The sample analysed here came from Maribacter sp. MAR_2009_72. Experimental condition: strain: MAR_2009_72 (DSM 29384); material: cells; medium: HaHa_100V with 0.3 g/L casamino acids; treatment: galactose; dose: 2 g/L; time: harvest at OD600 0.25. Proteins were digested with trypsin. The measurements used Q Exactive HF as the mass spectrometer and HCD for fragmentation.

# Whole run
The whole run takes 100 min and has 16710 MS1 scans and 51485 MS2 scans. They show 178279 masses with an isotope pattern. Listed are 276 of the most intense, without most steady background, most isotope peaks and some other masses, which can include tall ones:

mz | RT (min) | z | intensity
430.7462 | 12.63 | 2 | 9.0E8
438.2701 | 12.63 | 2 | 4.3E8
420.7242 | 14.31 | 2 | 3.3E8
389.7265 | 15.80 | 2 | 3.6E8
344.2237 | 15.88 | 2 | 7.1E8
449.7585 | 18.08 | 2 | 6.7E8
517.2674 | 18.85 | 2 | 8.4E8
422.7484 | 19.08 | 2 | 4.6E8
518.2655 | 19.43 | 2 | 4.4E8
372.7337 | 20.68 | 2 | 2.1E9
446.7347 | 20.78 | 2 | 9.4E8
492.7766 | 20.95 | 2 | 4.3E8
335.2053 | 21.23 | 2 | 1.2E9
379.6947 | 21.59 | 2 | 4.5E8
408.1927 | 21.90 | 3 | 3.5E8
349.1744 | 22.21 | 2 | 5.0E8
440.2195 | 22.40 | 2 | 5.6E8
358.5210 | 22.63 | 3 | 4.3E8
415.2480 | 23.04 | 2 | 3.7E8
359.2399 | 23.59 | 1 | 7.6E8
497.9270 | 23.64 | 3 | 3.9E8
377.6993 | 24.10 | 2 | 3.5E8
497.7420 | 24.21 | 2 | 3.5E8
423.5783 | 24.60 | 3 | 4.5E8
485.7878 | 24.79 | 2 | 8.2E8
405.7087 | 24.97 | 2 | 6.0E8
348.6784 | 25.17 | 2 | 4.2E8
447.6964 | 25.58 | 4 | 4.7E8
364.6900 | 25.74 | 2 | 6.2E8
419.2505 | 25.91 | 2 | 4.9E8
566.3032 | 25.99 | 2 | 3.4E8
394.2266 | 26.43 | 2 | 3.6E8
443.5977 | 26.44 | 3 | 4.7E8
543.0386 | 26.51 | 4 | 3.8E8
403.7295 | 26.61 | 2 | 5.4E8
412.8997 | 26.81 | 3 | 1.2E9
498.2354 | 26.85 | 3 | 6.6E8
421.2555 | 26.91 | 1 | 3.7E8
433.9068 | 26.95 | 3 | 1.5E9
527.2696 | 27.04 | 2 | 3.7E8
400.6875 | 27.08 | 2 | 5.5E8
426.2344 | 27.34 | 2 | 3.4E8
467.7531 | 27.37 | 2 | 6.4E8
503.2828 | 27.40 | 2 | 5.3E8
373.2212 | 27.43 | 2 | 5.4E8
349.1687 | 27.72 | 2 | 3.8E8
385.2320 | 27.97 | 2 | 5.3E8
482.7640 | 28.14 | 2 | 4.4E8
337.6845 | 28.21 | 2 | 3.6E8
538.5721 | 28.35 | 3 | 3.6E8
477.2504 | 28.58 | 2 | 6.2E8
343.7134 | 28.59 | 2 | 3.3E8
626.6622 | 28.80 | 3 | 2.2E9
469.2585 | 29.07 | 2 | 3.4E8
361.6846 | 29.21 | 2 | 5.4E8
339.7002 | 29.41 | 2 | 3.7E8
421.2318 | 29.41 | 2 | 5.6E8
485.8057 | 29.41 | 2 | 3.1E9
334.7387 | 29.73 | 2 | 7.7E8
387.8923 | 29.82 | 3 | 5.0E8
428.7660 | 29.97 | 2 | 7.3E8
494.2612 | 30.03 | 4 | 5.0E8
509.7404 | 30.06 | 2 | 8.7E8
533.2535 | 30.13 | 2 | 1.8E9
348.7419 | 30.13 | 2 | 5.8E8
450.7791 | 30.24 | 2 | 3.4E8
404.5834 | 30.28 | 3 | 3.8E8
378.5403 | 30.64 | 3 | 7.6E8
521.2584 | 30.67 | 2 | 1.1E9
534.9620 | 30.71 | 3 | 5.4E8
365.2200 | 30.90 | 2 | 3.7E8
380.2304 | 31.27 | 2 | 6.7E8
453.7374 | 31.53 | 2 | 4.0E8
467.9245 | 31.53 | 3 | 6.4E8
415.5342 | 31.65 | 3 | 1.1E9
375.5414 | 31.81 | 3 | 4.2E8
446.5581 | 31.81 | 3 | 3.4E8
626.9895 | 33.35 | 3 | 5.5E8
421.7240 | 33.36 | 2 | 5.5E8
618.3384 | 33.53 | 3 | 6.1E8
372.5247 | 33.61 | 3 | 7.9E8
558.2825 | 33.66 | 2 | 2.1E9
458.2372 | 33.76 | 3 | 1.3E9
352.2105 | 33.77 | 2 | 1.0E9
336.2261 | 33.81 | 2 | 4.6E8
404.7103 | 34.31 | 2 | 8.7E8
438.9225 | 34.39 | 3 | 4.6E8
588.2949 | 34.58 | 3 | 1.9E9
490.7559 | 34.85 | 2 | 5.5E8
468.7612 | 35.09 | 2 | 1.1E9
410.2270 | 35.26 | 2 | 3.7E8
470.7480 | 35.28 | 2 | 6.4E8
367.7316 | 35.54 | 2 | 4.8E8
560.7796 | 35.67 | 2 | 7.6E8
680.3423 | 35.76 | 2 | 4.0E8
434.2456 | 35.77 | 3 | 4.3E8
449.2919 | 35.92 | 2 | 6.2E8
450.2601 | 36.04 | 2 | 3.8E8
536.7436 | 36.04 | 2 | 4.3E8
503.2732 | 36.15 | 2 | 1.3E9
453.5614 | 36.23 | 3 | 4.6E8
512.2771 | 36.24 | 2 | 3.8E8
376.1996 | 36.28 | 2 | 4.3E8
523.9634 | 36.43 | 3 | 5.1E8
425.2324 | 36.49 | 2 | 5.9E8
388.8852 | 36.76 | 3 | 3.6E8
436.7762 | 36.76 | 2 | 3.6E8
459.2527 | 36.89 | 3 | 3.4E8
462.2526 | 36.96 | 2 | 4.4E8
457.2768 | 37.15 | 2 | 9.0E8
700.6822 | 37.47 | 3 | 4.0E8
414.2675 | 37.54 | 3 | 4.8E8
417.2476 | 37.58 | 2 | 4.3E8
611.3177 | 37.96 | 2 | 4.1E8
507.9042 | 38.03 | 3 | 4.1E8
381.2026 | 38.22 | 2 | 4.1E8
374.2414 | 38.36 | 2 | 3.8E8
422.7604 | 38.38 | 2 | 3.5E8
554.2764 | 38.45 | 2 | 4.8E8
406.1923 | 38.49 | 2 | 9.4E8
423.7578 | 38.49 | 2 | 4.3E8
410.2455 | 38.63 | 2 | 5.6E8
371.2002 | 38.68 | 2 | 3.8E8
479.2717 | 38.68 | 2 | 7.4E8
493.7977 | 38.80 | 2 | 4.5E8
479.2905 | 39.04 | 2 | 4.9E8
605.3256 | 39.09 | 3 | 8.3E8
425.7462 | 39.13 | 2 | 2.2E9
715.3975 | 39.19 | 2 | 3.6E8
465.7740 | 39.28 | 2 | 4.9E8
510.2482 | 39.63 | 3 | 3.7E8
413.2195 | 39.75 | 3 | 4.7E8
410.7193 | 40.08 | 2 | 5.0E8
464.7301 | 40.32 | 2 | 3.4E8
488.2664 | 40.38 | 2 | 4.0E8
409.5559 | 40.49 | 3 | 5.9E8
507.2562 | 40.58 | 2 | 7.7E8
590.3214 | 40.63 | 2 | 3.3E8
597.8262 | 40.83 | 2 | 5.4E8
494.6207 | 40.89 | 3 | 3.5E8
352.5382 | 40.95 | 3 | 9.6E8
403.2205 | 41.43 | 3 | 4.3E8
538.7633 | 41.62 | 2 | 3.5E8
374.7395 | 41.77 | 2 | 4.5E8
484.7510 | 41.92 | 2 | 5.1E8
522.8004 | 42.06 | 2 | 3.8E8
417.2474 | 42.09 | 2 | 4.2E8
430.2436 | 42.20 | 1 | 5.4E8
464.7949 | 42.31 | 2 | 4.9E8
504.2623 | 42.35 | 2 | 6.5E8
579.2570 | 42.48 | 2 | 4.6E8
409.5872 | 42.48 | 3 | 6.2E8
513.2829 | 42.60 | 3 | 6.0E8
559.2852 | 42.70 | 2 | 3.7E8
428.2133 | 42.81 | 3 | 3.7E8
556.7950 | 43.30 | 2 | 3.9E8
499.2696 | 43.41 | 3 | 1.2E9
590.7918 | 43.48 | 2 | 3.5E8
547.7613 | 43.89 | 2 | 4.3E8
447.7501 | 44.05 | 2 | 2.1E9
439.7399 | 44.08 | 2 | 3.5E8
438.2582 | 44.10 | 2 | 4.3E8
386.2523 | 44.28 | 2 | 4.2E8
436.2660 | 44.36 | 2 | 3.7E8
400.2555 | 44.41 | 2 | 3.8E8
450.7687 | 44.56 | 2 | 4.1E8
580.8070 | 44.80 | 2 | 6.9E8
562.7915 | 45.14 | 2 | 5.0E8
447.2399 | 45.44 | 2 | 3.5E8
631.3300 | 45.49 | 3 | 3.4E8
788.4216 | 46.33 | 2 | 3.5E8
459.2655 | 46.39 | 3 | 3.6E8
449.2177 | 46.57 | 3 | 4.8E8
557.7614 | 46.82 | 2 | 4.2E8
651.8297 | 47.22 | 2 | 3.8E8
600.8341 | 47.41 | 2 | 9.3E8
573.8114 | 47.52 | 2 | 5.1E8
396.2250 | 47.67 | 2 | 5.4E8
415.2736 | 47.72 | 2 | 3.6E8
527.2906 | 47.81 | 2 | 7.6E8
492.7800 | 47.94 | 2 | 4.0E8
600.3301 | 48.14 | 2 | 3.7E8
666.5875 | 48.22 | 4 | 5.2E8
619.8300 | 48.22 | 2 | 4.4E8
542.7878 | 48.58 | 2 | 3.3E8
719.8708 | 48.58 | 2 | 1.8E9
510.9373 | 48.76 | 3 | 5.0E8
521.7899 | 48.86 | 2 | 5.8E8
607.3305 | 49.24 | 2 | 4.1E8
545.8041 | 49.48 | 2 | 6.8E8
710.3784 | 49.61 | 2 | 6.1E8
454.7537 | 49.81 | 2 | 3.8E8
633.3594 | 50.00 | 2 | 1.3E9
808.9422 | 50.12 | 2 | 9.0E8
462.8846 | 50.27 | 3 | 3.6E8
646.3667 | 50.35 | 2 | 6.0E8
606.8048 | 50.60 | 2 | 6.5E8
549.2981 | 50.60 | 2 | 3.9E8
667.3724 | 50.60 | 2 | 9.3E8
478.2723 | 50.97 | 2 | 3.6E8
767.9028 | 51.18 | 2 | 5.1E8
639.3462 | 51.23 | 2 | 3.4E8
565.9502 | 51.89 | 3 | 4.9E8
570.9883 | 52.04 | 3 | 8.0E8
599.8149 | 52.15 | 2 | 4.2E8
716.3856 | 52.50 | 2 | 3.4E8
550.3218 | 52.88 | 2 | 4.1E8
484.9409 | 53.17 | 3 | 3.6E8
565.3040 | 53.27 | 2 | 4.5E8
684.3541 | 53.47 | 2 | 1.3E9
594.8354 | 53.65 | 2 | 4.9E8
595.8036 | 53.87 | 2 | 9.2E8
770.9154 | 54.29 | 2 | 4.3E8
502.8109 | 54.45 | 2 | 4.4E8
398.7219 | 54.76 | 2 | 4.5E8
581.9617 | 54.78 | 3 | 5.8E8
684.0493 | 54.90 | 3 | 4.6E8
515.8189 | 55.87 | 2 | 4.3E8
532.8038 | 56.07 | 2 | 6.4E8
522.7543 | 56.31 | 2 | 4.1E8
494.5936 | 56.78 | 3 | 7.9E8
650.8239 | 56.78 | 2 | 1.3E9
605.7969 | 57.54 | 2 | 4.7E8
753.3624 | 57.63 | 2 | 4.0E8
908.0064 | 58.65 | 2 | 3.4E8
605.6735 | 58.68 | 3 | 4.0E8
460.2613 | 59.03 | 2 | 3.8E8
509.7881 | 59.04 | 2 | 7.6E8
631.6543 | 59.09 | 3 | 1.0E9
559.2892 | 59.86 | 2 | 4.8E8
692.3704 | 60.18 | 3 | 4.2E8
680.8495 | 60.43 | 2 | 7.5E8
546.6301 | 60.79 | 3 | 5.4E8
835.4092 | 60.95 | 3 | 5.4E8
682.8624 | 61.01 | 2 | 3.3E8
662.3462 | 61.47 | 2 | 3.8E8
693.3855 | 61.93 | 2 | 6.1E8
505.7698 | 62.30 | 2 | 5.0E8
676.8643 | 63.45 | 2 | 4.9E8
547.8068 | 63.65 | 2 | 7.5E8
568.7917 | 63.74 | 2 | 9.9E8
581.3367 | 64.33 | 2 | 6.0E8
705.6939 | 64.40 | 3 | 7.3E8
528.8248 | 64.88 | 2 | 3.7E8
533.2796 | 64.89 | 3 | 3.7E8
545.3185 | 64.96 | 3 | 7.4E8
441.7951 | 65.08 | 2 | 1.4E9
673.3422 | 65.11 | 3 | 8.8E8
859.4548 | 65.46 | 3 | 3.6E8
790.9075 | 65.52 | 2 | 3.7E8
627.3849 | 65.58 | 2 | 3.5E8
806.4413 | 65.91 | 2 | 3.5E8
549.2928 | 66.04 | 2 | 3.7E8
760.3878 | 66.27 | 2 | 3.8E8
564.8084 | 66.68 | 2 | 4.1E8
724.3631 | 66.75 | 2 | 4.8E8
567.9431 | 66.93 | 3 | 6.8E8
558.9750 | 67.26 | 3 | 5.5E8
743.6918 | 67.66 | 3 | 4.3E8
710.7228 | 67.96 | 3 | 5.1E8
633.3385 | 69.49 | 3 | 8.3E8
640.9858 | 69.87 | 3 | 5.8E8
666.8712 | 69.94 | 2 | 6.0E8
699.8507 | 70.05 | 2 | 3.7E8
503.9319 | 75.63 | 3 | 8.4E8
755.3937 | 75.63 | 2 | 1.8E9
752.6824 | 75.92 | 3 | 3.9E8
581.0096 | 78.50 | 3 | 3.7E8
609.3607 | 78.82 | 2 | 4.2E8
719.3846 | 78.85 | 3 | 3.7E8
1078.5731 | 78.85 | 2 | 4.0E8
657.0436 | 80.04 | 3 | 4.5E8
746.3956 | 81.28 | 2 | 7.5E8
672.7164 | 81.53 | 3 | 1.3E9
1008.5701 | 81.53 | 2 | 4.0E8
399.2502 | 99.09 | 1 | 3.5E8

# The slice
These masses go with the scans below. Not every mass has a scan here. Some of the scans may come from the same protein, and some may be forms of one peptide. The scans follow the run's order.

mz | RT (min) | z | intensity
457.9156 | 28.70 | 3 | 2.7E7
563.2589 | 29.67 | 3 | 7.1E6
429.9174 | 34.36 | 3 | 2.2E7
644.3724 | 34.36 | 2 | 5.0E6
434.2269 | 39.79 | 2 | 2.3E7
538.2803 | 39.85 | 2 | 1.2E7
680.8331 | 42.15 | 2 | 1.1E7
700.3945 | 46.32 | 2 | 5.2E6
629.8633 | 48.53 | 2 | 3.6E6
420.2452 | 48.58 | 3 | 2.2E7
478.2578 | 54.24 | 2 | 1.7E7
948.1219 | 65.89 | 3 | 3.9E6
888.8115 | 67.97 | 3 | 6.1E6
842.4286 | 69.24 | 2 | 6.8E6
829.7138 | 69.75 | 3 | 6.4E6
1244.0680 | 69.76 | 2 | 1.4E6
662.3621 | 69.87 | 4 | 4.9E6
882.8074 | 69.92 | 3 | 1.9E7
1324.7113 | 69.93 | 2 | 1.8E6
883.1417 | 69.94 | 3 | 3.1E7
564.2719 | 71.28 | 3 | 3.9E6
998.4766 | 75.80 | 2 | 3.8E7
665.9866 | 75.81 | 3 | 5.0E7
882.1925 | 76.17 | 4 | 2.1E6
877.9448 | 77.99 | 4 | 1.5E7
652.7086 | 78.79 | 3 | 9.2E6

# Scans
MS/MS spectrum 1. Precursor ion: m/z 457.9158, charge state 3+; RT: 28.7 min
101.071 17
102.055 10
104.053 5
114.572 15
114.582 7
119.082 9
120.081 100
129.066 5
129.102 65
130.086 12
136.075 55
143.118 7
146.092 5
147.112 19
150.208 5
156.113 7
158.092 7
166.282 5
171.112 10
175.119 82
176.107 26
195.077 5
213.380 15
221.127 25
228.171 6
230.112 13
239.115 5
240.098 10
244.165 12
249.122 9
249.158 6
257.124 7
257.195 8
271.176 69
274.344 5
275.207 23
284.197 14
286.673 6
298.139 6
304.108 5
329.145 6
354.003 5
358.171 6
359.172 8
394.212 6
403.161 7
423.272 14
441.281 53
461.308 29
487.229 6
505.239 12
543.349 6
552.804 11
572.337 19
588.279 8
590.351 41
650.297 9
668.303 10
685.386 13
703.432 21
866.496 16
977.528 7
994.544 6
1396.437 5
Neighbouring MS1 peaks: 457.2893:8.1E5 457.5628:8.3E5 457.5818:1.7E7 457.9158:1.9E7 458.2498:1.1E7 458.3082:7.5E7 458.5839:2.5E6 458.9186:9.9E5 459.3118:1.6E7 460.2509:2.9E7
Ion assignments:
imm(Q): 101.071
imm(E): 102.055
imm(F): 120.081
y1-H2O: 129.102
y1-NH3: 130.086
imm(Y): 136.075
y1: 147.112
a2: 221.127
internal VK: 228.171
internal TQ: 230.112
b2: 249.122
internal QQ: 257.124
y2-H2O: 257.195
y2: 275.207
y5-H2O++: 286.673
internal TQQ: 358.171
b3-H2O: 359.172
y4: 461.308
b4-H2O: 487.229
b4: 505.239
y9-H2O++: 552.804
y5-H2O: 572.337
y5: 590.351
b5-H2O: 650.297
b5: 668.303
y6: 703.432
y7: 866.496
y8-NH3: 977.528
y8: 994.544
Ranking:
#1 FTQQYIESVKK at M+1 (0.99)
Protein: Chromosomal replication initiator protein DnaA (dnaA, A0ABY0U9F9, Maribacter dokdonensis)

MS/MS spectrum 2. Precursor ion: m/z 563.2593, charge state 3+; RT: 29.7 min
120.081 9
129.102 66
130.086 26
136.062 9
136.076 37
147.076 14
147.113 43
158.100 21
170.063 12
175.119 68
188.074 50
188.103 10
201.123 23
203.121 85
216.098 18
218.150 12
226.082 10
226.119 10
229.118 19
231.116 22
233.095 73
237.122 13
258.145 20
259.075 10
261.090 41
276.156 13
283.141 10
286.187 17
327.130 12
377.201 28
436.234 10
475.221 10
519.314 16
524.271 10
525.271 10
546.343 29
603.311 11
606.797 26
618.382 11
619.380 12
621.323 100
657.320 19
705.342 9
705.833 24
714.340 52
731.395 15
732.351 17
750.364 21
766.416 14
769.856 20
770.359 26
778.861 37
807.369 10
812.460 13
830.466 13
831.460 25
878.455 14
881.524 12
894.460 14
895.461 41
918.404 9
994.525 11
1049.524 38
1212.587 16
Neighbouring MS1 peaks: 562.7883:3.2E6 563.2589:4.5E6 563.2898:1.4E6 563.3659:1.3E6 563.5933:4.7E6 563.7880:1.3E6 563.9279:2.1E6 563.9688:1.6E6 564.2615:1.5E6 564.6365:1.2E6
Ion assignments:
imm(F): 120.081
y1-H2O: 129.102
y1-NH3: 130.086
imm(Y): 136.076
y1: 147.113
internal NT-CO: 188.103
internal NT: 216.098
a2: 233.095
y2-H2O: 258.145
b2: 261.090
y2: 276.156
y3: 377.201
internal EPFT: 475.221
y4: 524.271
y9++: 525.271
y5-H2O: 603.311
y10++: 606.797
y5: 621.323
y11++: 657.320
y12-H2O++: 705.342
y12-NH3++: 705.833
y12++: 714.340
y6-H2O: 732.351
y6: 750.364
y13-H2O++: 769.856
y13-NH3++: 770.359
y13++: 778.861
y7: 878.455
y9: 1049.524
y10: 1212.587
Ranking:
#1 MENTYGNKEPFTEK (0.99)
Protein: Chromosomal replication initiator protein DnaA (dnaA, A0ABY0U9F9, Maribacter dokdonensis)

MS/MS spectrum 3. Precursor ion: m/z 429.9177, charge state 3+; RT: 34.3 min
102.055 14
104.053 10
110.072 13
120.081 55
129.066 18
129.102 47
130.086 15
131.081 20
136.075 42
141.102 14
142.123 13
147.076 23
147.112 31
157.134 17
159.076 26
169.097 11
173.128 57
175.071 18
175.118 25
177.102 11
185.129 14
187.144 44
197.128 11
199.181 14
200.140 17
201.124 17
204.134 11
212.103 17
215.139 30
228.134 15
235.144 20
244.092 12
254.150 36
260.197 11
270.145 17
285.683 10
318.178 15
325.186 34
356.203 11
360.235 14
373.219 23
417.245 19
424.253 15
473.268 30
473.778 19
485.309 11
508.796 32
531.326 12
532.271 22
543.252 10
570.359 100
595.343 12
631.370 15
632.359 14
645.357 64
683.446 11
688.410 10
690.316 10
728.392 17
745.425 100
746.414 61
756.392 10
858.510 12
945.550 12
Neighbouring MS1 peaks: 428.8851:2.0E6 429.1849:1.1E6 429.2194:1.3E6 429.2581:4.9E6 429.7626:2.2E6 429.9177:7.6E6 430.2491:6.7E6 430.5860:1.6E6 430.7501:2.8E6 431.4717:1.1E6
Ion assignments:
a2: 131.081
b2: 159.076
y1: 175.118
b3-H2O: 254.150
b4-H2O: 325.186
y3: 360.235
y7++: 373.219
y10++: 508.796
y6: 688.410
y7: 745.425
y8: 858.510
y9: 945.550
Ranking:
#1 ASLASIGSQIGKR (0.99)
Protein: Chromosomal replication initiator protein DnaA (dnaA, A0ABY0U9F9, Maribacter dokdonensis)

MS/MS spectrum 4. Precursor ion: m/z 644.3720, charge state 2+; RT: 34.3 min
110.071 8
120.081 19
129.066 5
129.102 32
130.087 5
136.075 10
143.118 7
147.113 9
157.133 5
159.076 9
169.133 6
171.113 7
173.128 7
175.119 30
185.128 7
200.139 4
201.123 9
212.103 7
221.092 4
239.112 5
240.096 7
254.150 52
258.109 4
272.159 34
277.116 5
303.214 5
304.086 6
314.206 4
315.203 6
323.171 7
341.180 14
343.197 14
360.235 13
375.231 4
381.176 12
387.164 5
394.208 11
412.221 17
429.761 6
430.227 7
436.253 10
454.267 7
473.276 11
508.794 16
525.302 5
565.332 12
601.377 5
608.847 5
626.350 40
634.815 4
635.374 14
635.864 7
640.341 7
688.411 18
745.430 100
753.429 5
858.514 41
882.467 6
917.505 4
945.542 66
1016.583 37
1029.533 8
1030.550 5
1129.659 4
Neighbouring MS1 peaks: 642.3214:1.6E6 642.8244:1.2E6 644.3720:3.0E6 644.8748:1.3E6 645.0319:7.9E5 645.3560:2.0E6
Same neutral mass as scan 3, at another charge and at about the same time. Shared peaks include scan 3's b2, y1, y3, y6, y7, y8, y9 and y10++.
Ion assignments:
internal IG-CO: 143.118
internal LA-CO: 157.133
b2: 159.076
internal IG: 171.113
internal SL-CO: 173.128
y1: 175.119
internal LA: 185.128
internal SL: 201.123
b3-H2O: 254.150
b3: 272.159
y2: 303.214
a4: 315.203
b4: 343.197
y3: 360.235
b5-H2O: 412.221
y8++: 429.761
b5: 430.227
y9++: 473.276
y10++: 508.794
b6-H2O: 525.302
y11++: 565.332
y5: 601.377
y12++: 608.847
parent-NH3++: 635.864
y6: 688.411
y7: 745.430
y8: 858.514
y9: 945.542
y10: 1016.583
y11: 1129.659
Ranking:
#1 ASLASIGSQIGKR (0.99)
Protein: Chromosomal replication initiator protein DnaA (dnaA, A0ABY0U9F9, Maribacter dokdonensis)

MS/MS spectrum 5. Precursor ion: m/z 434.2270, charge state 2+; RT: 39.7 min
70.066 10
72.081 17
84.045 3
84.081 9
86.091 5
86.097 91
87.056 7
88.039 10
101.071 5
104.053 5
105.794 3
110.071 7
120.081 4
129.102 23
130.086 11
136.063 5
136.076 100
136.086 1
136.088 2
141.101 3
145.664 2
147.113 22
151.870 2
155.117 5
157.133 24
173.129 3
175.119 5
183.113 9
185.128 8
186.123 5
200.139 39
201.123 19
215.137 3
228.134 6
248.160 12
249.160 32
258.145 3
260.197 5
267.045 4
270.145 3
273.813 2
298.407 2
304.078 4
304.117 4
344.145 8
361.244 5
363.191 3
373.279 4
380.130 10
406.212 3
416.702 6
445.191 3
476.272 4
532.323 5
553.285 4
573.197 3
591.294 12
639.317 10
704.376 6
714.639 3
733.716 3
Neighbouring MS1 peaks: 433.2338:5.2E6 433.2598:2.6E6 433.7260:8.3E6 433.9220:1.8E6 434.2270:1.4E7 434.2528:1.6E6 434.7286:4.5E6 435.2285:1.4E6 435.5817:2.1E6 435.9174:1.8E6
Ion assignments:
imm(K-NH3): 84.081
imm(L/I): 86.097
imm(D): 88.039
y1-H2O: 129.102
y1-NH3: 130.086
imm(Y): 136.076
y1: 147.113
internal LT: 215.137
y2: 248.160
a2: 249.160
internal IDD: 344.145
y3: 361.244
internal DDLT: 445.191
y4: 476.272
y5: 591.294
y6: 704.376
Ranking:
#1 YIDDLTK (0.50)
#2 YLDDLTK (0.50)
Leucine and isoleucine cannot be told apart here.
Protein: Chromosomal replication initiator protein DnaA (dnaA, A0ABY0U9F9, Maribacter dokdonensis)

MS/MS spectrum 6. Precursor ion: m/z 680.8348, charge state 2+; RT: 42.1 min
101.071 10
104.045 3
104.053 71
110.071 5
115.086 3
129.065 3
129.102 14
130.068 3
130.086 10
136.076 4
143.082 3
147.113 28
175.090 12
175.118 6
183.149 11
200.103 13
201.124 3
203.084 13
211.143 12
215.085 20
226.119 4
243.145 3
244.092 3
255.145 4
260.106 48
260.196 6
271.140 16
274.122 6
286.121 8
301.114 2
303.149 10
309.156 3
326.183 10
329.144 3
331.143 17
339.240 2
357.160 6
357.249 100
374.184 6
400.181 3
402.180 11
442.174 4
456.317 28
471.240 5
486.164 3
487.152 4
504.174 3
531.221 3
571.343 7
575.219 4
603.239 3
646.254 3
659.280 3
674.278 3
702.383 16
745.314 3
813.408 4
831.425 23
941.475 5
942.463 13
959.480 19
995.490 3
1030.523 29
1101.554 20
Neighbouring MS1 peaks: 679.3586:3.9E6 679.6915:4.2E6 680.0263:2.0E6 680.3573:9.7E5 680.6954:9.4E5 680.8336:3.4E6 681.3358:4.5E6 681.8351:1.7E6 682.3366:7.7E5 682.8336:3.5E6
Ion assignments:
a2: 101.071
imm(M): 104.053
internal AA-CO: 115.086
b2: 129.065
y1-H2O: 129.102
y1-NH3: 130.086
internal AA: 143.082
y1: 147.113
internal AM-CO: 175.090
internal PI-CO: 183.149
internal AQ: 200.103
internal AM: 203.084
internal PI: 211.143
b3: 260.106
y2: 260.196
internal AAQ: 271.140
internal AMA: 274.122
a4: 303.149
internal AQE: 329.144
b4: 331.143
y3-H2O: 339.240
y3: 357.249
a5: 374.184
internal AAQE: 400.181
b5: 402.180
y4: 456.317
y8-H2O++: 471.240
internal QEMD: 504.174
y5: 571.343
b7: 659.280
y6: 702.383
y7-H2O: 813.408
y7: 831.425
y8-H2O: 941.475
y8-NH3: 942.463
y8: 959.480
y9: 1030.523
y10: 1101.554
Ranking:
#1 GAMAAQEMDVPIK (0.99)
Protein: Chromosomal replication initiator protein DnaA (dnaA, A0ABY0U9F9, Maribacter dokdonensis)

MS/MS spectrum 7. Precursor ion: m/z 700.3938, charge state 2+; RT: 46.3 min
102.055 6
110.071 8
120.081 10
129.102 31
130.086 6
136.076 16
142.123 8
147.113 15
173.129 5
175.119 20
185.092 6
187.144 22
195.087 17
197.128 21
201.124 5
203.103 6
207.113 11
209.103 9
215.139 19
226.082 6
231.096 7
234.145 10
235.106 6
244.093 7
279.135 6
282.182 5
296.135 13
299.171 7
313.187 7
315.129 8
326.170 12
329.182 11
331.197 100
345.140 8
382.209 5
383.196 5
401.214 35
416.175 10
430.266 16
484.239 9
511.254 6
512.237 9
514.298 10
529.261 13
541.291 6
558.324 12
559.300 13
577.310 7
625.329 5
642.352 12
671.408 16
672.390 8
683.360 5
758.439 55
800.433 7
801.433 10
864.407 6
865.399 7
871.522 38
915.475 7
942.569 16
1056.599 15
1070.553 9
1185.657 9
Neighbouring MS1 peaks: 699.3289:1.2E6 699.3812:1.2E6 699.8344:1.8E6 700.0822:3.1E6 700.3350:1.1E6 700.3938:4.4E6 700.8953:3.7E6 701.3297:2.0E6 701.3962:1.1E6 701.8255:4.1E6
Ion assignments:
imm(E): 102.055
y1-H2O: 129.102
y1-NH3: 130.086
y1: 147.113
internal LS-CO: 173.129
internal PS: 185.092
a2: 187.144
b2-H2O: 197.128
internal LS: 201.124
internal TE-CO: 203.103
b2: 215.139
internal EN-H2O: 226.082
internal TE: 231.096
y2: 234.145
internal EN: 244.093
internal NAL: 299.171
y3-H2O: 313.187
internal ENA: 315.129
b3-H2O: 326.170
internal SIQ: 329.182
y3: 331.197
internal TEN: 345.140
internal TENA: 416.175
y4: 430.266
b5-H2O: 511.254
b5-NH3: 512.237
b5: 529.261
y5: 558.324
y6: 671.408
y7: 758.439
y8: 871.522
y9: 942.569
y10: 1056.599
y11: 1185.657
Ranking:
#1 LTENALSIQVPSK (0.99)
Protein: Chromosomal replication initiator protein DnaA (dnaA, A0ABY0U9F9, Maribacter dokdonensis)

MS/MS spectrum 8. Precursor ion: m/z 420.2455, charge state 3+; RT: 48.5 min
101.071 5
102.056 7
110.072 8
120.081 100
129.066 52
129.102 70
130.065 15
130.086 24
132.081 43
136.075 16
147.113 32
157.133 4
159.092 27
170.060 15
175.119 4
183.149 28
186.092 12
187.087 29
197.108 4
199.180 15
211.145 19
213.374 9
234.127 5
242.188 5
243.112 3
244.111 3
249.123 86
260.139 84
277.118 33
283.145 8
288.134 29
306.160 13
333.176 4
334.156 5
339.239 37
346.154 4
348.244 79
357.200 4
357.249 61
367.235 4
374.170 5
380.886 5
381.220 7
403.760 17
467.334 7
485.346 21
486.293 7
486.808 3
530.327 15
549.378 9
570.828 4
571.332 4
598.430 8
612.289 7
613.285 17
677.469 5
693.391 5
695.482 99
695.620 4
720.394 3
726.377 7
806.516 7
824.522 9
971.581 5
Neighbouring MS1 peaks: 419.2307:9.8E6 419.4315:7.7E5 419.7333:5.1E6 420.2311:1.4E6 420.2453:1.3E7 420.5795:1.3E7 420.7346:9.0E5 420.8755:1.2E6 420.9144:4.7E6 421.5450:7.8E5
Ion assignments:
imm(E): 102.056
imm(F): 120.081
y1-H2O: 129.102
y1-NH3: 130.086
y1: 147.113
imm(W): 159.092
internal PI-CO: 183.149
internal PI: 211.145
y2-H2O: 242.188
internal FE-CO: 249.123
a2: 260.139
internal FE: 277.118
b2: 288.134
internal WF-CO: 306.160
internal WF: 334.156
y3-H2O: 339.239
y6++: 348.244
y3: 357.249
internal FEP: 374.170
y7-H2O++: 403.760
y4-H2O: 467.334
y4: 485.346
y8++: 486.293
internal PIKPI: 549.378
y9-NH3++: 570.828
y9-NH3++ M+1: 571.332
y5: 598.430
y6: 695.482
y7-H2O: 806.516
y7: 824.522
y8: 971.581
Ranking:
#1 TWFEPIKPIK (0.99)
Protein: Chromosomal replication initiator protein DnaA (dnaA, A0ABY0U9F9, Maribacter dokdonensis)

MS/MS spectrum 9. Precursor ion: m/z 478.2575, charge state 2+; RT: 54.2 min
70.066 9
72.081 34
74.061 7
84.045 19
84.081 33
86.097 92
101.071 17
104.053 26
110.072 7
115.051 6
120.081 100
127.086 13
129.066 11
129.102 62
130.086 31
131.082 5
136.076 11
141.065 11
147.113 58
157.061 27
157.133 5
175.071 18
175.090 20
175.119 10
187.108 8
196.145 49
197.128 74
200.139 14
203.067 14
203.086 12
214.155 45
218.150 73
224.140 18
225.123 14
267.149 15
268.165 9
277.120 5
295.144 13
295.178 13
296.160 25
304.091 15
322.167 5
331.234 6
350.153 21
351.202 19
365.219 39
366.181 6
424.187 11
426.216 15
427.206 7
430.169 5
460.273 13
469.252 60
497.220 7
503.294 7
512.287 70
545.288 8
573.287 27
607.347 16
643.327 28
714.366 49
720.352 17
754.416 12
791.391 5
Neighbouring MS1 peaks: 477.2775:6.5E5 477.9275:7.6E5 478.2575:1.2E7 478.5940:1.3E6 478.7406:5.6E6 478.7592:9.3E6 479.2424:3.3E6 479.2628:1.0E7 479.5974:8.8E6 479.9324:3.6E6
Ion assignments:
imm(Q-NH3): 84.045
imm(K-NH3): 84.081
imm(L/I): 86.097
a1: 101.071
imm(M): 104.053
imm(F): 120.081
y1-H2O: 129.102
y1-NH3: 130.086
y1: 147.113
internal AM-CO: 175.090
y2-H2O: 200.139
internal AM: 203.086
a2: 214.155
y2: 218.150
b2-H2O: 224.140
b2-NH3: 225.123
internal FF-CO: 267.149
internal FF: 295.144
b3-H2O: 295.178
b3-NH3: 296.160
y5++: 322.167
internal AMF: 350.153
y3: 365.219
internal FFA: 366.181
b4-H2O: 426.216
b4-NH3: 427.206
parent-H2O++: 469.252
internal AMFF: 497.220
y4: 512.287
b5-H2O: 573.287
y5: 643.327
y6: 714.366
b6-H2O: 720.352
b7-H2O: 791.391
Ranking:
#1 QLAMFFAK (0.99)
Protein: Chromosomal replication initiator protein DnaA (dnaA, A0ABY0U9F9, Maribacter dokdonensis)

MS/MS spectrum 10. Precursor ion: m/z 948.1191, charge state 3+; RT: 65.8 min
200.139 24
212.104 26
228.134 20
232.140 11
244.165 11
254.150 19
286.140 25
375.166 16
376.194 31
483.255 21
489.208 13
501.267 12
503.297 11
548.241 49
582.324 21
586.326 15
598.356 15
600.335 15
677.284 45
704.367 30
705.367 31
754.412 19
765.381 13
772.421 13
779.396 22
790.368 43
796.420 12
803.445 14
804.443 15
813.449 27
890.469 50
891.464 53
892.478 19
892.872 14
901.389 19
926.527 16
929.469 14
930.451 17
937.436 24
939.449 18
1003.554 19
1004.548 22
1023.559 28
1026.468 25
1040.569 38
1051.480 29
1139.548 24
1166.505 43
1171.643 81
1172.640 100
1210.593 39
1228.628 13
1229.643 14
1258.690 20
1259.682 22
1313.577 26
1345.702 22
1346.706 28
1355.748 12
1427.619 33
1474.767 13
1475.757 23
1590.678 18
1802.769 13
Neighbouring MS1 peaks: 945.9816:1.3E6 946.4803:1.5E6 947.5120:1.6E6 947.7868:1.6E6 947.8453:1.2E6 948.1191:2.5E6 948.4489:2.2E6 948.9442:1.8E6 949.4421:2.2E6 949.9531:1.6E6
Ion assignments:
a2: 200.139
b2: 228.134
internal PNY: 375.166
y3: 376.194
internal NPNY: 489.208
y5: 548.241
b5: 598.356
y6: 677.284
y7: 790.368
b7-NH3: 796.420
b7: 813.449
y15-NH3++: 892.872
y15++: 901.389
b8: 926.527
y8: 937.436
b9: 1040.569
y9: 1051.480
y10: 1166.505
y11: 1313.577
y12: 1427.619
y13: 1590.678
Ranking:
#1 NIKIESQLNPNYNFDNFLEGDSNR at M+1 (0.90)
#2 NIKIESQLNPN[Deamidated]YNFDNFLEGDSNR (0.05)
Deamidation and a 13C precursor both add about 1 Da.
Protein: Chromosomal replication initiator protein DnaA (dnaA, A0ABY0U9F9, Maribacter dokdonensis)

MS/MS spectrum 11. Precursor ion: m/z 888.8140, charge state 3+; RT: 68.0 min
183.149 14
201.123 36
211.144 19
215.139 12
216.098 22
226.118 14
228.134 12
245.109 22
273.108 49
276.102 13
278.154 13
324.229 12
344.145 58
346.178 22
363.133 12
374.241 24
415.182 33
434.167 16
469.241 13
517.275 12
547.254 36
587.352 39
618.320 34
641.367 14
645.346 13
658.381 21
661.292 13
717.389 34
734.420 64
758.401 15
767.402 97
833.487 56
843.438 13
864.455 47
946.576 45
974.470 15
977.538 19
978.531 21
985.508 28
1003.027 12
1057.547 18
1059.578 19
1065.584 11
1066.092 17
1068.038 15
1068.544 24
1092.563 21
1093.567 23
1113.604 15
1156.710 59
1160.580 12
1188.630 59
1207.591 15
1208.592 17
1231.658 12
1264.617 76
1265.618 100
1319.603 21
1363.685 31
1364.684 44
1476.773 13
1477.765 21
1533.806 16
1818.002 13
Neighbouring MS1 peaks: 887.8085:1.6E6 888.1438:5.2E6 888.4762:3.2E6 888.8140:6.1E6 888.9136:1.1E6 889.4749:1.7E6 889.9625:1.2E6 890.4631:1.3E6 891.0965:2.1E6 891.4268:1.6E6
Ion assignments:
b3: 216.098
internal GLG: 228.134
internal AGM[Oxidation]: 276.102
internal PLL: 324.229
b4: 363.133
y4: 374.241
b5: 434.167
b6-CH4SO: 469.241
internal PGGTSF: 547.254
y7: 587.352
y8-NH3: 717.389
y8: 734.420
y9: 833.487
y10: 946.576
y22++: 1065.584
y22++ M+1: 1066.092
y12: 1156.710
Ranking:
#1 SAGM[Oxidation]AVANKPGGTSFNPLLVFGGVGLGK at M+2 (0.80)
#2 something unlisted (0.20)
Protein: Chromosomal replication initiator protein DnaA (dnaA, A0ABY0U9F9, Maribacter dokdonensis), if the peptide is right

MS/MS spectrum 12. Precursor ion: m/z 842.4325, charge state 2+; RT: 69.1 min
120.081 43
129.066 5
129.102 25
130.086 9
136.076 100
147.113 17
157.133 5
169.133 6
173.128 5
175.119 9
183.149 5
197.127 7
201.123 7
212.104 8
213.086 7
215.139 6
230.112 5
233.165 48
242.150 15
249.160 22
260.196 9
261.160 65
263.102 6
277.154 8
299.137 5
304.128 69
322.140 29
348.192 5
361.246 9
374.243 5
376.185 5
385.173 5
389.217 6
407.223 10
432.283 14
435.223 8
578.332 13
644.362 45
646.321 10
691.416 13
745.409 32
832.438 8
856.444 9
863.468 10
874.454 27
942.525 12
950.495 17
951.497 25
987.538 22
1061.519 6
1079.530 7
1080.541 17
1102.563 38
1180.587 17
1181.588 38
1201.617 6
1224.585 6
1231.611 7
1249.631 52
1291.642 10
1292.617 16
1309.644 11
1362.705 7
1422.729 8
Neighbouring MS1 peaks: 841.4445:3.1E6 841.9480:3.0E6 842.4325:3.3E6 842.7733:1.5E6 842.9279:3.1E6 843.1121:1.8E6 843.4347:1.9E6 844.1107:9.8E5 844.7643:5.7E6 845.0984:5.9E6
Ion assignments:
imm(F): 120.081
y1-H2O: 129.102
y1-NH3: 130.086
imm(Y): 136.076
y1: 147.113
internal TL-H2O: 197.127
internal PD: 213.086
internal TL: 215.139
internal YI-CO: 249.160
y2: 260.196
internal FD: 263.102
internal YI: 277.154
b3-H2O: 304.128
b3: 322.140
y3: 361.246
internal IFD: 376.185
internal TPDA: 385.173
y4: 432.283
b4: 435.223
y6: 644.362
y7: 745.409
y8-H2O: 856.444
y8: 874.454
y9: 987.538
y10: 1102.563
y11-H2O: 1231.611
y11: 1249.631
y12: 1362.705
Ranking:
#1 GTYIFDLETPDATLK (0.90)
Looks chimeric with: LFIQTESGDIGNFLK (2+), giving b2 261.160, b3 374.243, y5 578.332, y6 691.416, y8 863.468, y9 950.495, y10 1079.530, y11 1180.587

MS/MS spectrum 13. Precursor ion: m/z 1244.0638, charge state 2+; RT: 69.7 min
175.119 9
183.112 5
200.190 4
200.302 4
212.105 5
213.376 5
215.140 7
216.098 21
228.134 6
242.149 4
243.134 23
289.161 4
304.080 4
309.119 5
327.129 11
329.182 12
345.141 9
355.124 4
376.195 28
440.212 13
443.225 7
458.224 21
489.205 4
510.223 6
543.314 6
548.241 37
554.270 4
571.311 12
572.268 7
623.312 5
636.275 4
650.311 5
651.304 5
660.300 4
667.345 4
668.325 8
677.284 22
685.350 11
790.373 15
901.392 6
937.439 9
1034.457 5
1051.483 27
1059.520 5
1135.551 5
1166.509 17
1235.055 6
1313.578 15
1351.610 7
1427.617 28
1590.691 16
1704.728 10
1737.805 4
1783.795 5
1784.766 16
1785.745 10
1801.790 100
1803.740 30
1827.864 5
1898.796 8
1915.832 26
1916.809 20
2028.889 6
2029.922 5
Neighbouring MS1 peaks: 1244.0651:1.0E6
Ion assignments:
y1: 175.119
internal NP: 212.105
a2: 215.140
internal SQ: 216.098
internal LN: 228.134
internal QL: 242.149
b2: 243.134
y2: 289.161
internal ESQ-H2O: 327.129
internal SQL: 329.182
internal ESQ: 345.141
y3: 376.195
b4-H2O: 440.212
internal SQLN: 443.225
b4: 458.224
a5: 543.314
y5: 548.241
b5: 571.311
internal PNYNF: 636.275
b6-H2O: 667.345
b6-NH3: 668.325
y6: 677.284
b6: 685.350
y7: 790.373
y15++: 901.392
y8: 937.439
y9-NH3: 1034.457
y9: 1051.483
b9: 1059.520
y10: 1166.509
parent-NH3++: 1235.055
y11: 1313.578
y12: 1427.617
y13: 1590.691
y14: 1704.728
y15-H2O: 1783.795
y15-NH3: 1784.766
y15: 1801.790
y16-NH3: 1898.796
y16: 1915.832
y17: 2028.889
Ranking:
#1 IESQLNPNYNFDNFLEGDSNR at M+1 (0.99)
Protein: Chromosomal replication initiator protein DnaA (dnaA, A0ABY0U9F9, Maribacter dokdonensis)

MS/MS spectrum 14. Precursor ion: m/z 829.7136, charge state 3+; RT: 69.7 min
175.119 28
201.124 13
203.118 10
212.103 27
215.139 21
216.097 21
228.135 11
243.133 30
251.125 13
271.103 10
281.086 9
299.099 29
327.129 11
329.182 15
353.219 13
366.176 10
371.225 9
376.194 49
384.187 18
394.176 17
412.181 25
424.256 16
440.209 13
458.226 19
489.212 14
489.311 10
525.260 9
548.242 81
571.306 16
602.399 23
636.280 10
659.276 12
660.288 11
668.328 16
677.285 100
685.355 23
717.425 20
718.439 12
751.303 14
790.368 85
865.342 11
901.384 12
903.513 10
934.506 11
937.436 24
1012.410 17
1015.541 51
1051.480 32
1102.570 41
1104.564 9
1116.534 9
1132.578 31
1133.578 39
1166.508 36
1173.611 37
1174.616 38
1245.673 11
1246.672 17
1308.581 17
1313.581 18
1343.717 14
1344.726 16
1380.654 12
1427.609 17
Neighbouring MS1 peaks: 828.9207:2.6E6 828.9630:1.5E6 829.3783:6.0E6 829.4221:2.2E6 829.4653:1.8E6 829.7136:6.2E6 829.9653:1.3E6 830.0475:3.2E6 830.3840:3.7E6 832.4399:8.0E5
Ion assignments:
y1: 175.119
internal NP: 212.103
a2: 215.139
internal SQ: 216.097
internal LN: 228.135
b2: 243.133
internal SQL: 329.182
y3: 376.194
b4-H2O: 440.209
b4: 458.226
internal NPNY: 489.212
y5: 548.242
b5: 571.306
internal PNYNF: 636.280
y6-H2O: 659.276
b6-NH3: 668.328
y6: 677.285
b6: 685.355
internal PNYNFD: 751.303
y7: 790.368
y15++: 901.384
y8: 937.436
y9: 1051.480
y10: 1166.508
y11: 1313.581
y12: 1427.609
Ranking:
#1 IESQLNPNYNFDNFLEGDSNR at M+1 (0.99)
Protein: Chromosomal replication initiator protein DnaA (dnaA, A0ABY0U9F9, Maribacter dokdonensis)

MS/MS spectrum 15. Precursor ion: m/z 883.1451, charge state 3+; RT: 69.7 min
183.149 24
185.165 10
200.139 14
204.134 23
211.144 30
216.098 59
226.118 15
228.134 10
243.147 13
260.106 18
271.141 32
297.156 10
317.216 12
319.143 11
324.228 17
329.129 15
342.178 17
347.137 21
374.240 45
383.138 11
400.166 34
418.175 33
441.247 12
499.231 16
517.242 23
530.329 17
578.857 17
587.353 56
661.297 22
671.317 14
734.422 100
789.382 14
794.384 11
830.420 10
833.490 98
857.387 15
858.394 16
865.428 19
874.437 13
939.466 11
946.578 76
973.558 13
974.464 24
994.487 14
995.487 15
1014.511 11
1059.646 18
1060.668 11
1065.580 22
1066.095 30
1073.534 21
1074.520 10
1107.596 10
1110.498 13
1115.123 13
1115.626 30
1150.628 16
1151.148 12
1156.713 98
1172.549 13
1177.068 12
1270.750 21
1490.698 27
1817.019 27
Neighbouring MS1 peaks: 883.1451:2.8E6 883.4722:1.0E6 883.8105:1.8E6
Ion assignments:
internal PL-CO: 183.149
y2: 204.134
internal PL: 211.144
b3: 216.098
internal GLG: 228.134
internal NK: 243.147
internal AGM: 260.106
internal GGVG: 271.141
y3: 317.216
a4: 319.143
internal PLL: 324.228
b4-H2O: 329.129
b4: 347.137
y4: 374.240
b5-H2O: 400.166
b5: 418.175
b6-H2O: 499.231
b6: 517.242
y6: 530.329
y12++: 578.857
y7: 587.353
y8: 734.422
b17++: 794.384
b9: 830.420
y9: 833.490
y10: 946.578
y11: 1059.646
y22++: 1065.580
y23++: 1115.123
y23++ M+1: 1115.626
y24++: 1150.628
y12: 1156.713
y13: 1270.750
b16: 1490.698
y19: 1817.019
Ranking:
#1 SAGMAVANKPGGTSFNPLLVFGGVGLGK at M+1 (0.99)
Protein: Chromosomal replication initiator protein DnaA (dnaA, A0ABY0U9F9, Maribacter dokdonensis)

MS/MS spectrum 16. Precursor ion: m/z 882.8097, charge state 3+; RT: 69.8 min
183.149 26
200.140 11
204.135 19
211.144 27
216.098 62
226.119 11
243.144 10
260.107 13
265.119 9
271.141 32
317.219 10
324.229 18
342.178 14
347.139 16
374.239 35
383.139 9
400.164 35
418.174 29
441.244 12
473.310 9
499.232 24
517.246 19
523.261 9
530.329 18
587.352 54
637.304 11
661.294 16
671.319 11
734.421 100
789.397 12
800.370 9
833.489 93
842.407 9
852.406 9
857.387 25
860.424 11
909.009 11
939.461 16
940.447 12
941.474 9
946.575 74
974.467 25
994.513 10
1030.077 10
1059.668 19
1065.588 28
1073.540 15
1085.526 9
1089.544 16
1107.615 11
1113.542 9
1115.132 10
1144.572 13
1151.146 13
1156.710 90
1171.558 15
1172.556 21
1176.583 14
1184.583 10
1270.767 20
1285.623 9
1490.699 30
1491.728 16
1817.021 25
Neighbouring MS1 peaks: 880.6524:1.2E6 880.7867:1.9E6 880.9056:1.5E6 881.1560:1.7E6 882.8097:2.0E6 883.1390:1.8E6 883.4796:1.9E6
Ion assignments:
internal PL-CO: 183.149
y2: 204.135
internal PL: 211.144
b3: 216.098
internal NK: 243.144
internal AGM: 260.107
internal GGVG: 271.141
y3: 317.219
internal PLL: 324.229
b4: 347.139
y4: 374.239
b5-H2O: 400.164
b5: 418.174
y5: 473.310
b6-H2O: 499.232
b6: 517.246
y6: 530.329
y7: 587.352
y8: 734.421
y9: 833.489
b18-NH3++: 842.407
y19++: 909.009
y10: 946.575
y21++: 1030.077
y11: 1059.668
y22++: 1065.588
y23++: 1115.132
y12: 1156.710
y13: 1270.767
b16: 1490.699
y19: 1817.021
Ranking:
#1 SAGMAVANKPGGTSFNPLLVFGGVGLGK (0.99)
Protein: Chromosomal replication initiator protein DnaA (dnaA, A0ABY0U9F9, Maribacter dokdonensis)

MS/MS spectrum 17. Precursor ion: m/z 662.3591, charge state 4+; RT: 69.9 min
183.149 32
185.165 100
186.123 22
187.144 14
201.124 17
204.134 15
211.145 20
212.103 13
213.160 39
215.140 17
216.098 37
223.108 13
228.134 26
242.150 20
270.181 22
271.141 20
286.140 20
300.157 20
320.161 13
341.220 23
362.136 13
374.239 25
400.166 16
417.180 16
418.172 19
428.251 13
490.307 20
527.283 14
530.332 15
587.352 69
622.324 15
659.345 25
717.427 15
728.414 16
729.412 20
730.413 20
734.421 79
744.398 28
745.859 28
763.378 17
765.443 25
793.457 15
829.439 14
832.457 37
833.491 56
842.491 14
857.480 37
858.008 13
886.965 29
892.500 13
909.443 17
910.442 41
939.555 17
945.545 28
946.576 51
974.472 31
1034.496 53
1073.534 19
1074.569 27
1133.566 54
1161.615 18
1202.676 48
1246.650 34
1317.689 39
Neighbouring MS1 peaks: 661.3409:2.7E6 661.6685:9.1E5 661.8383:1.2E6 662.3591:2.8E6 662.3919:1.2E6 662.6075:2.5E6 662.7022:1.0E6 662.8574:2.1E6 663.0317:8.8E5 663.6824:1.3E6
The same neutral mass as scan 16, at another charge and at about the same time. Shared peaks include that scan's b5, y2, y4, y6, y7, y8, y9 and y10.
Ion assignments:
y2-H2O: 186.123
y2: 204.134
internal PGG: 212.103
b3: 216.098
internal GLG: 228.134
internal AVA: 242.150
internal VGL: 270.181
internal GGVG: 271.141
y4: 374.239
b5-H2O: 400.166
b5: 418.172
y6: 530.332
y7: 587.352
y8: 734.421
b16++: 745.859
y9: 833.491
b10-NH3: 910.442
y10: 946.576
Ranking:
#1 SAGMAVANKPGGTSFNPLLVFGGVGLGK (0.90)
Protein: Chromosomal replication initiator protein DnaA (dnaA, A0ABY0U9F9, Maribacter dokdonensis)

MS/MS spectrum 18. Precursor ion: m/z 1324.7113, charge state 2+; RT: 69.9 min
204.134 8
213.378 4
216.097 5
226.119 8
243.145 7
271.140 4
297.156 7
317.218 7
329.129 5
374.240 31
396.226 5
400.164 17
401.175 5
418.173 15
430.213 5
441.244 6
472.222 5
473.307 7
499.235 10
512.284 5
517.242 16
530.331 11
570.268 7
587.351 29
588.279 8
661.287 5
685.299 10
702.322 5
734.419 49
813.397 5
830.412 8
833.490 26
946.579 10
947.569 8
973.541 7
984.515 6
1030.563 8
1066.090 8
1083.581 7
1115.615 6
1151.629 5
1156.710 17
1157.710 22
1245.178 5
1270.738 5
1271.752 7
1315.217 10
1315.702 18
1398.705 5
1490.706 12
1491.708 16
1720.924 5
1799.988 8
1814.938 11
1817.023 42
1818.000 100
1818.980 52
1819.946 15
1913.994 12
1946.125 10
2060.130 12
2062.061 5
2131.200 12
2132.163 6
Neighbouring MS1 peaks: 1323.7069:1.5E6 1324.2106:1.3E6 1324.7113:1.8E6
Ion assignments:
y2: 204.134
b3: 216.097
internal NK: 243.145
internal GGVG: 271.140
y3: 317.218
b4-H2O: 329.129
y4: 374.240
b5-H2O: 400.164
b5: 418.173
y5: 473.307
b6-H2O: 499.235
b6: 517.242
y6: 530.331
b7-H2O: 570.268
y7: 587.351
b7: 588.279
b8-NH3: 685.299
b8: 702.322
y8: 734.419
b9-NH3: 813.397
b9: 830.412
y9: 833.490
y10: 946.579
y20++: 973.541
y21++: 1030.563
y22++: 1066.090
y23++: 1115.615
y12: 1156.710
y12 M+1: 1157.710
y26++: 1245.178
y13: 1271.752
parent-H2O++: 1315.217
parent-NH3++: 1315.702
b16: 1491.708
y18: 1720.924
y19-H2O: 1799.988
b19: 1814.938
y19: 1818.000
b20: 1913.994
y21: 2060.130
Ranking:
#1 SAGMAVANKPGGTSFN[Deamidated]PLLVFGGVGLGK at M+1 (0.90)
Protein: Chromosomal replication initiator protein DnaA (dnaA, A0ABY0U9F9, Maribacter dokdonensis)

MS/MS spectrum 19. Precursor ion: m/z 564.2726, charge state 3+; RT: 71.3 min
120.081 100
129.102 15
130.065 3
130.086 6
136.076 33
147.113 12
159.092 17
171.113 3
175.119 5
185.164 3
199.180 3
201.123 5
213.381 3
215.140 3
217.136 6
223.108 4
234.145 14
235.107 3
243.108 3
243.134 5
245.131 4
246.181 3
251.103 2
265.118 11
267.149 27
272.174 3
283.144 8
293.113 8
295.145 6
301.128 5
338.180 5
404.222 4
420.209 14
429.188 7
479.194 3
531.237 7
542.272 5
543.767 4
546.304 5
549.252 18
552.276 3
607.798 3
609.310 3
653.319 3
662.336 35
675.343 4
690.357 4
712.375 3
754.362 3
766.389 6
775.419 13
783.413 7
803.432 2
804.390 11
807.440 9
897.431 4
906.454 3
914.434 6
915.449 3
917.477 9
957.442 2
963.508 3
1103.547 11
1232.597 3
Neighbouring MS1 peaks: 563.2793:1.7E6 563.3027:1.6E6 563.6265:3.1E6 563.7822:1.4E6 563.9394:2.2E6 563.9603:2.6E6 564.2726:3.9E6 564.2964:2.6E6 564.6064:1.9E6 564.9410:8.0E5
Ion assignments:
imm(F): 120.081
y1-H2O: 129.102
y1-NH3: 130.086
imm(Y): 136.076
y1: 147.113
imm(W): 159.092
internal LE-CO: 215.140
internal LE: 243.134
y2: 246.181
internal YE-CO: 265.118
a2: 267.149
internal YE: 293.113
b2: 295.145
internal HY: 301.128
y5++: 338.180
internal YEW: 479.194
y8-NH3++: 543.767
y4: 546.304
y8++: 552.276
y9-H2O++: 607.798
y5: 675.343
y6: 804.390
y7: 917.477
y8: 1103.547
y9: 1232.597
Ranking:
#1 FFYEWLEEHYVK at M+1 (0.99)
Protein: Chromosomal replication initiator protein DnaA (dnaA, A0ABY0U9F9, Maribacter dokdonensis)

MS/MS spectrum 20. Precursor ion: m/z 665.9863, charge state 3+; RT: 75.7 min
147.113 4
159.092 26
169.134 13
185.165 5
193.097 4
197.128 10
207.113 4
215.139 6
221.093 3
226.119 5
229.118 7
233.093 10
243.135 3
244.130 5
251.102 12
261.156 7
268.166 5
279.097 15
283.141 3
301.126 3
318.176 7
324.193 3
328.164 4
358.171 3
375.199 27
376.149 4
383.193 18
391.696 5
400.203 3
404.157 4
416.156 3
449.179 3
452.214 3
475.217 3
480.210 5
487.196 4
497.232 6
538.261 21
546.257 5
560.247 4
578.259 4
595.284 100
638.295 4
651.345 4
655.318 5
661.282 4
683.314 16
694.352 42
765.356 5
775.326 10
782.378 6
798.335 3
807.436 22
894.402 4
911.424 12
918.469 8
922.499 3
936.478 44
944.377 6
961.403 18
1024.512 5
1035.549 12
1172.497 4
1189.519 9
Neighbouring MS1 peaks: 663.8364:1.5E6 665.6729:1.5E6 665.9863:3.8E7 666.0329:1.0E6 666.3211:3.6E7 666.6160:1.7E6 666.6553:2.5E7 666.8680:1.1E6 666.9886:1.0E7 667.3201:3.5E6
Ion assignments:
y1: 147.113
imm(W): 159.092
internal PV-CO: 169.134
internal GY-CO: 193.097
internal PV: 197.128
internal EL-CO: 215.139
internal GY: 221.093
internal VE: 229.118
internal EL: 243.135
y2-NH3: 244.130
a2: 251.102
y2: 261.156
internal PVA: 268.166
b2: 279.097
y3: 318.176
y4-NH3: 358.171
y4: 375.199
b3: 376.149
internal DPVA: 383.193
internal DNW: 416.156
b4: 475.217
internal ADNW: 487.196
internal PVADN: 497.232
y5: 538.261
b5: 546.257
y6-NH3: 578.259
y6: 595.284
b6: 661.282
internal PVADNW: 683.314
y7: 694.352
b7: 775.326
y8: 807.436
y9-H2O: 918.469
y9: 936.478
b8-NH3: 944.377
b8: 961.403
y10: 1035.549
b10-NH3: 1172.497
b10: 1189.519
Ranking:
#1 YDPVADNWVELVGYGGNK (0.99)

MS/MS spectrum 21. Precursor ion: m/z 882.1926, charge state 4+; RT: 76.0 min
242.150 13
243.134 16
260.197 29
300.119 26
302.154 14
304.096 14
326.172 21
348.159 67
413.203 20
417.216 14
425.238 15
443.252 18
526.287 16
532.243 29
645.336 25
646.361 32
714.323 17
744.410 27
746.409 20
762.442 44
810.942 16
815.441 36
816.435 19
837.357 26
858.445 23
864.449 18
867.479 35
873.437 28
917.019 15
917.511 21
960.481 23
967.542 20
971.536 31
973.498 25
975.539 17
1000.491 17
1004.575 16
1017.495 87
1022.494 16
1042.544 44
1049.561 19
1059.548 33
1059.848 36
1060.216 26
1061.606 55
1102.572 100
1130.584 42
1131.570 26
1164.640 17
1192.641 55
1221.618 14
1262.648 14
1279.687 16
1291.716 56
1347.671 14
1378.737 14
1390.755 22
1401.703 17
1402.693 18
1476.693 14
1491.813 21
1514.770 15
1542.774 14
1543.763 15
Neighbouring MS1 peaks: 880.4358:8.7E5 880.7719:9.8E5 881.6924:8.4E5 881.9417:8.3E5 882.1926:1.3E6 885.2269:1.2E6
Ion assignments:
y2: 260.197
b3: 348.159
internal SILE: 443.252
b5-CH4SO: 526.287
y11++: 646.361
b13++: 714.323
y13++: 746.409
y6: 762.442
y14++: 810.942
b15-H2O++: 837.357
y15++: 867.479
y16++: 917.019
y17++: 967.542
y8: 1004.575
y28+++: 1059.548
y9: 1061.606
y10: 1192.641
y11: 1291.716
y12: 1390.755
y13: 1491.813
Ranking:
#1 M[Oxidation]SILEQNHNSADAYTVLETVVMGNKPLYEIK at M+2 (0.85)
#2 something unlisted (0.15)

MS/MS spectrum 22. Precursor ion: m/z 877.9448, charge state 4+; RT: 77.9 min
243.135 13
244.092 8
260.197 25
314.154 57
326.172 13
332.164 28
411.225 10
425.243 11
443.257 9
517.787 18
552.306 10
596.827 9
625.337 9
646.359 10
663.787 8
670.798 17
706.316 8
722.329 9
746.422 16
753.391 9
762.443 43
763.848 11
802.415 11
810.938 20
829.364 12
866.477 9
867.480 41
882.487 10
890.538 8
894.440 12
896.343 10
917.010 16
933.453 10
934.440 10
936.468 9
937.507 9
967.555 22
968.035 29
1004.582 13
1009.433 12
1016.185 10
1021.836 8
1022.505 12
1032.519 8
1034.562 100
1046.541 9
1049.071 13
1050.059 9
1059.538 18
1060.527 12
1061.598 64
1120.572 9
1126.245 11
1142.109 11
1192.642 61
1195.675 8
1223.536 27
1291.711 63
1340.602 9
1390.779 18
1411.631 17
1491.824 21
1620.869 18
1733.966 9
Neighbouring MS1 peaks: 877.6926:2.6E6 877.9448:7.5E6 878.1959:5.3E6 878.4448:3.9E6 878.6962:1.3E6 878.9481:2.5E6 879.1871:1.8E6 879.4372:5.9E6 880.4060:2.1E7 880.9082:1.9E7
Ion assignments:
internal LE: 243.135
y2: 260.197
b3-H2O: 314.154
b3: 332.164
y4: 552.306
y10++: 596.827
y11++: 646.359
b12++: 670.798
b13++: 706.316
y13++: 746.422
y6: 762.443
y14-NH3++: 802.415
y14++: 810.938
b15-H2O++: 829.364
y15++: 867.480
y7: 890.538
y16++: 917.010
y8: 1004.582
y27+++: 1021.836
y18++: 1049.071
y28+++: 1059.538
y9: 1061.598
y30+++: 1126.245
y20++: 1142.109
y10: 1192.642
y11: 1291.711
b12: 1340.602
y12: 1390.779
b13: 1411.631
y13: 1491.824
y14: 1620.869
y15: 1733.966
Ranking:
#1 MSILEQNHNSADAYTVLETVVMGNKPLYEIK at M+1 (0.99)

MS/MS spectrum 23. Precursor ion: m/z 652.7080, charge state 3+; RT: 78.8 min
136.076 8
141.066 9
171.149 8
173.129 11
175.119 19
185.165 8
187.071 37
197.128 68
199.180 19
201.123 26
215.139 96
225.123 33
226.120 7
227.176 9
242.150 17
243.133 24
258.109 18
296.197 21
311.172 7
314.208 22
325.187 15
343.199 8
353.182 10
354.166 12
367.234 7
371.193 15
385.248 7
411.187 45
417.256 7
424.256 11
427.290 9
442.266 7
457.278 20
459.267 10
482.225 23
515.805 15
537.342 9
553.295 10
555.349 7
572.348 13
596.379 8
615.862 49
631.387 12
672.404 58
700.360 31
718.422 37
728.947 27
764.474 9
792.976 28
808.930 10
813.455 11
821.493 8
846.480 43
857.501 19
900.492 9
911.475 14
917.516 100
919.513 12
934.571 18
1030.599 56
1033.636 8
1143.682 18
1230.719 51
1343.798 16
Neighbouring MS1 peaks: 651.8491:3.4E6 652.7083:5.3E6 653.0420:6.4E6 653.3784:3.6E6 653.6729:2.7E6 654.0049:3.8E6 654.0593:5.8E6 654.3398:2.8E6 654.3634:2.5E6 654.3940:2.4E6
Ion assignments:
internal IS-CO: 173.129
y1: 175.119
internal EG: 187.071
internal II-CO: 199.180
internal IS: 201.123
a2: 215.139
b2-H2O: 225.123
internal II: 227.176
internal GAI: 242.150
b2: 243.133
internal EGA: 258.109
internal IIS-H2O: 296.197
internal IIS: 314.208
b3-H2O: 354.166
internal LEGA: 371.193
internal AIIS: 385.248
b4-H2O: 411.187
y3: 417.256
internal IISL: 427.290
internal TLNK: 457.278
y8++: 459.267
b5-H2O: 482.225
y9++: 515.805
y10++: 572.348
y11++: 615.862
y5: 631.387
y12++: 672.404
y6: 718.422
y13++: 728.947
y15++: 792.976
y7: 846.480
y16++: 857.501
y8-NH3: 900.492
y8: 917.516
y9: 1030.599
y10: 1143.682
y11: 1230.719
y12: 1343.798
Ranking:
#1 ELEGAIISLIAQSTLNKR (0.99)
Protein: Chromosomal replication initiator protein DnaA (dnaA, A0ABY0U9F9, Maribacter dokdonensis)

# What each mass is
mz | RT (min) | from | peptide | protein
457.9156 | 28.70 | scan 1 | FTQQYIESVKK at M+1 | dnaA
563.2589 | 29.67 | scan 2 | MENTYGNKEPFTEK | dnaA
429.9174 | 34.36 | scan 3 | ASLASIGSQIGKR | dnaA
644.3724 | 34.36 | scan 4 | ASLASIGSQIGKR | dnaA
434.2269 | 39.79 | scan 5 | YIDDLTK (I or L uncertain) | dnaA
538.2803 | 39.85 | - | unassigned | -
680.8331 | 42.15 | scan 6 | GAMAAQEMDVPIK | dnaA
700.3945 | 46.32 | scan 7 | LTENALSIQVPSK | dnaA
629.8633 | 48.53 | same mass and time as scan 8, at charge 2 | TWFEPIKPIK | dnaA
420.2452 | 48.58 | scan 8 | TWFEPIKPIK | dnaA
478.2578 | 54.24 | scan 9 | QLAMFFAK | dnaA
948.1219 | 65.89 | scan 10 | NIKIESQLNPNYNFDNFLEGDSNR at M+1 | dnaA
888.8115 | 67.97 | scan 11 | SAGM[Oxidation]AVANKPGGTSFNPLLVFGGVGLGK at M+2 (uncertain) | dnaA, if the peptide is right
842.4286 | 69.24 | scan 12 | GTYIFDLETPDATLK | -
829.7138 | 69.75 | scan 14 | IESQLNPNYNFDNFLEGDSNR at M+1 | dnaA
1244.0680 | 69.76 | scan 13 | IESQLNPNYNFDNFLEGDSNR at M+1 | dnaA
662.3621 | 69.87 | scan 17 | SAGMAVANKPGGTSFNPLLVFGGVGLGK | dnaA
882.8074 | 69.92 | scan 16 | SAGMAVANKPGGTSFNPLLVFGGVGLGK | dnaA
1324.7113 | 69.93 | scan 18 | SAGMAVANKPGGTSFN[Deamidated]PLLVFGGVGLGK at M+1 | dnaA
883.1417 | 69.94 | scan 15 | SAGMAVANKPGGTSFNPLLVFGGVGLGK at M+1 | dnaA
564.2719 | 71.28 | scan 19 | FFYEWLEEHYVK at M+1 | dnaA
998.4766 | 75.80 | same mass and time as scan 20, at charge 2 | YDPVADNWVELVGYGGNK | -
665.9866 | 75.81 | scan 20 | YDPVADNWVELVGYGGNK | -
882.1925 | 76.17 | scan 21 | M[Oxidation]SILEQNHNSADAYTVLETVVMGNKPLYEIK at M+2 | -
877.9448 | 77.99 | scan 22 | MSILEQNHNSADAYTVLETVVMGNKPLYEIK at M+1 | -
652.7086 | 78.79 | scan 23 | ELEGAIISLIAQSTLNKR | dnaA

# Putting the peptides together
- Scans 1, 2, 3, 4, 5, 6, 7, 8, 9, 10, 13, 14, 15, 16, 17, 18, 19 and 23: 13 peptides of Chromosomal replication initiator protein DnaA (dnaA, A0ABY0U9F9, Maribacter dokdonensis). These scans cover residues 27-61, 83-96, 103-115, 132-155, 159-186, 214-224, 343-360, 416-423, 428-440 and 465-471 of its 474 residues. Scan 11 may belong here too.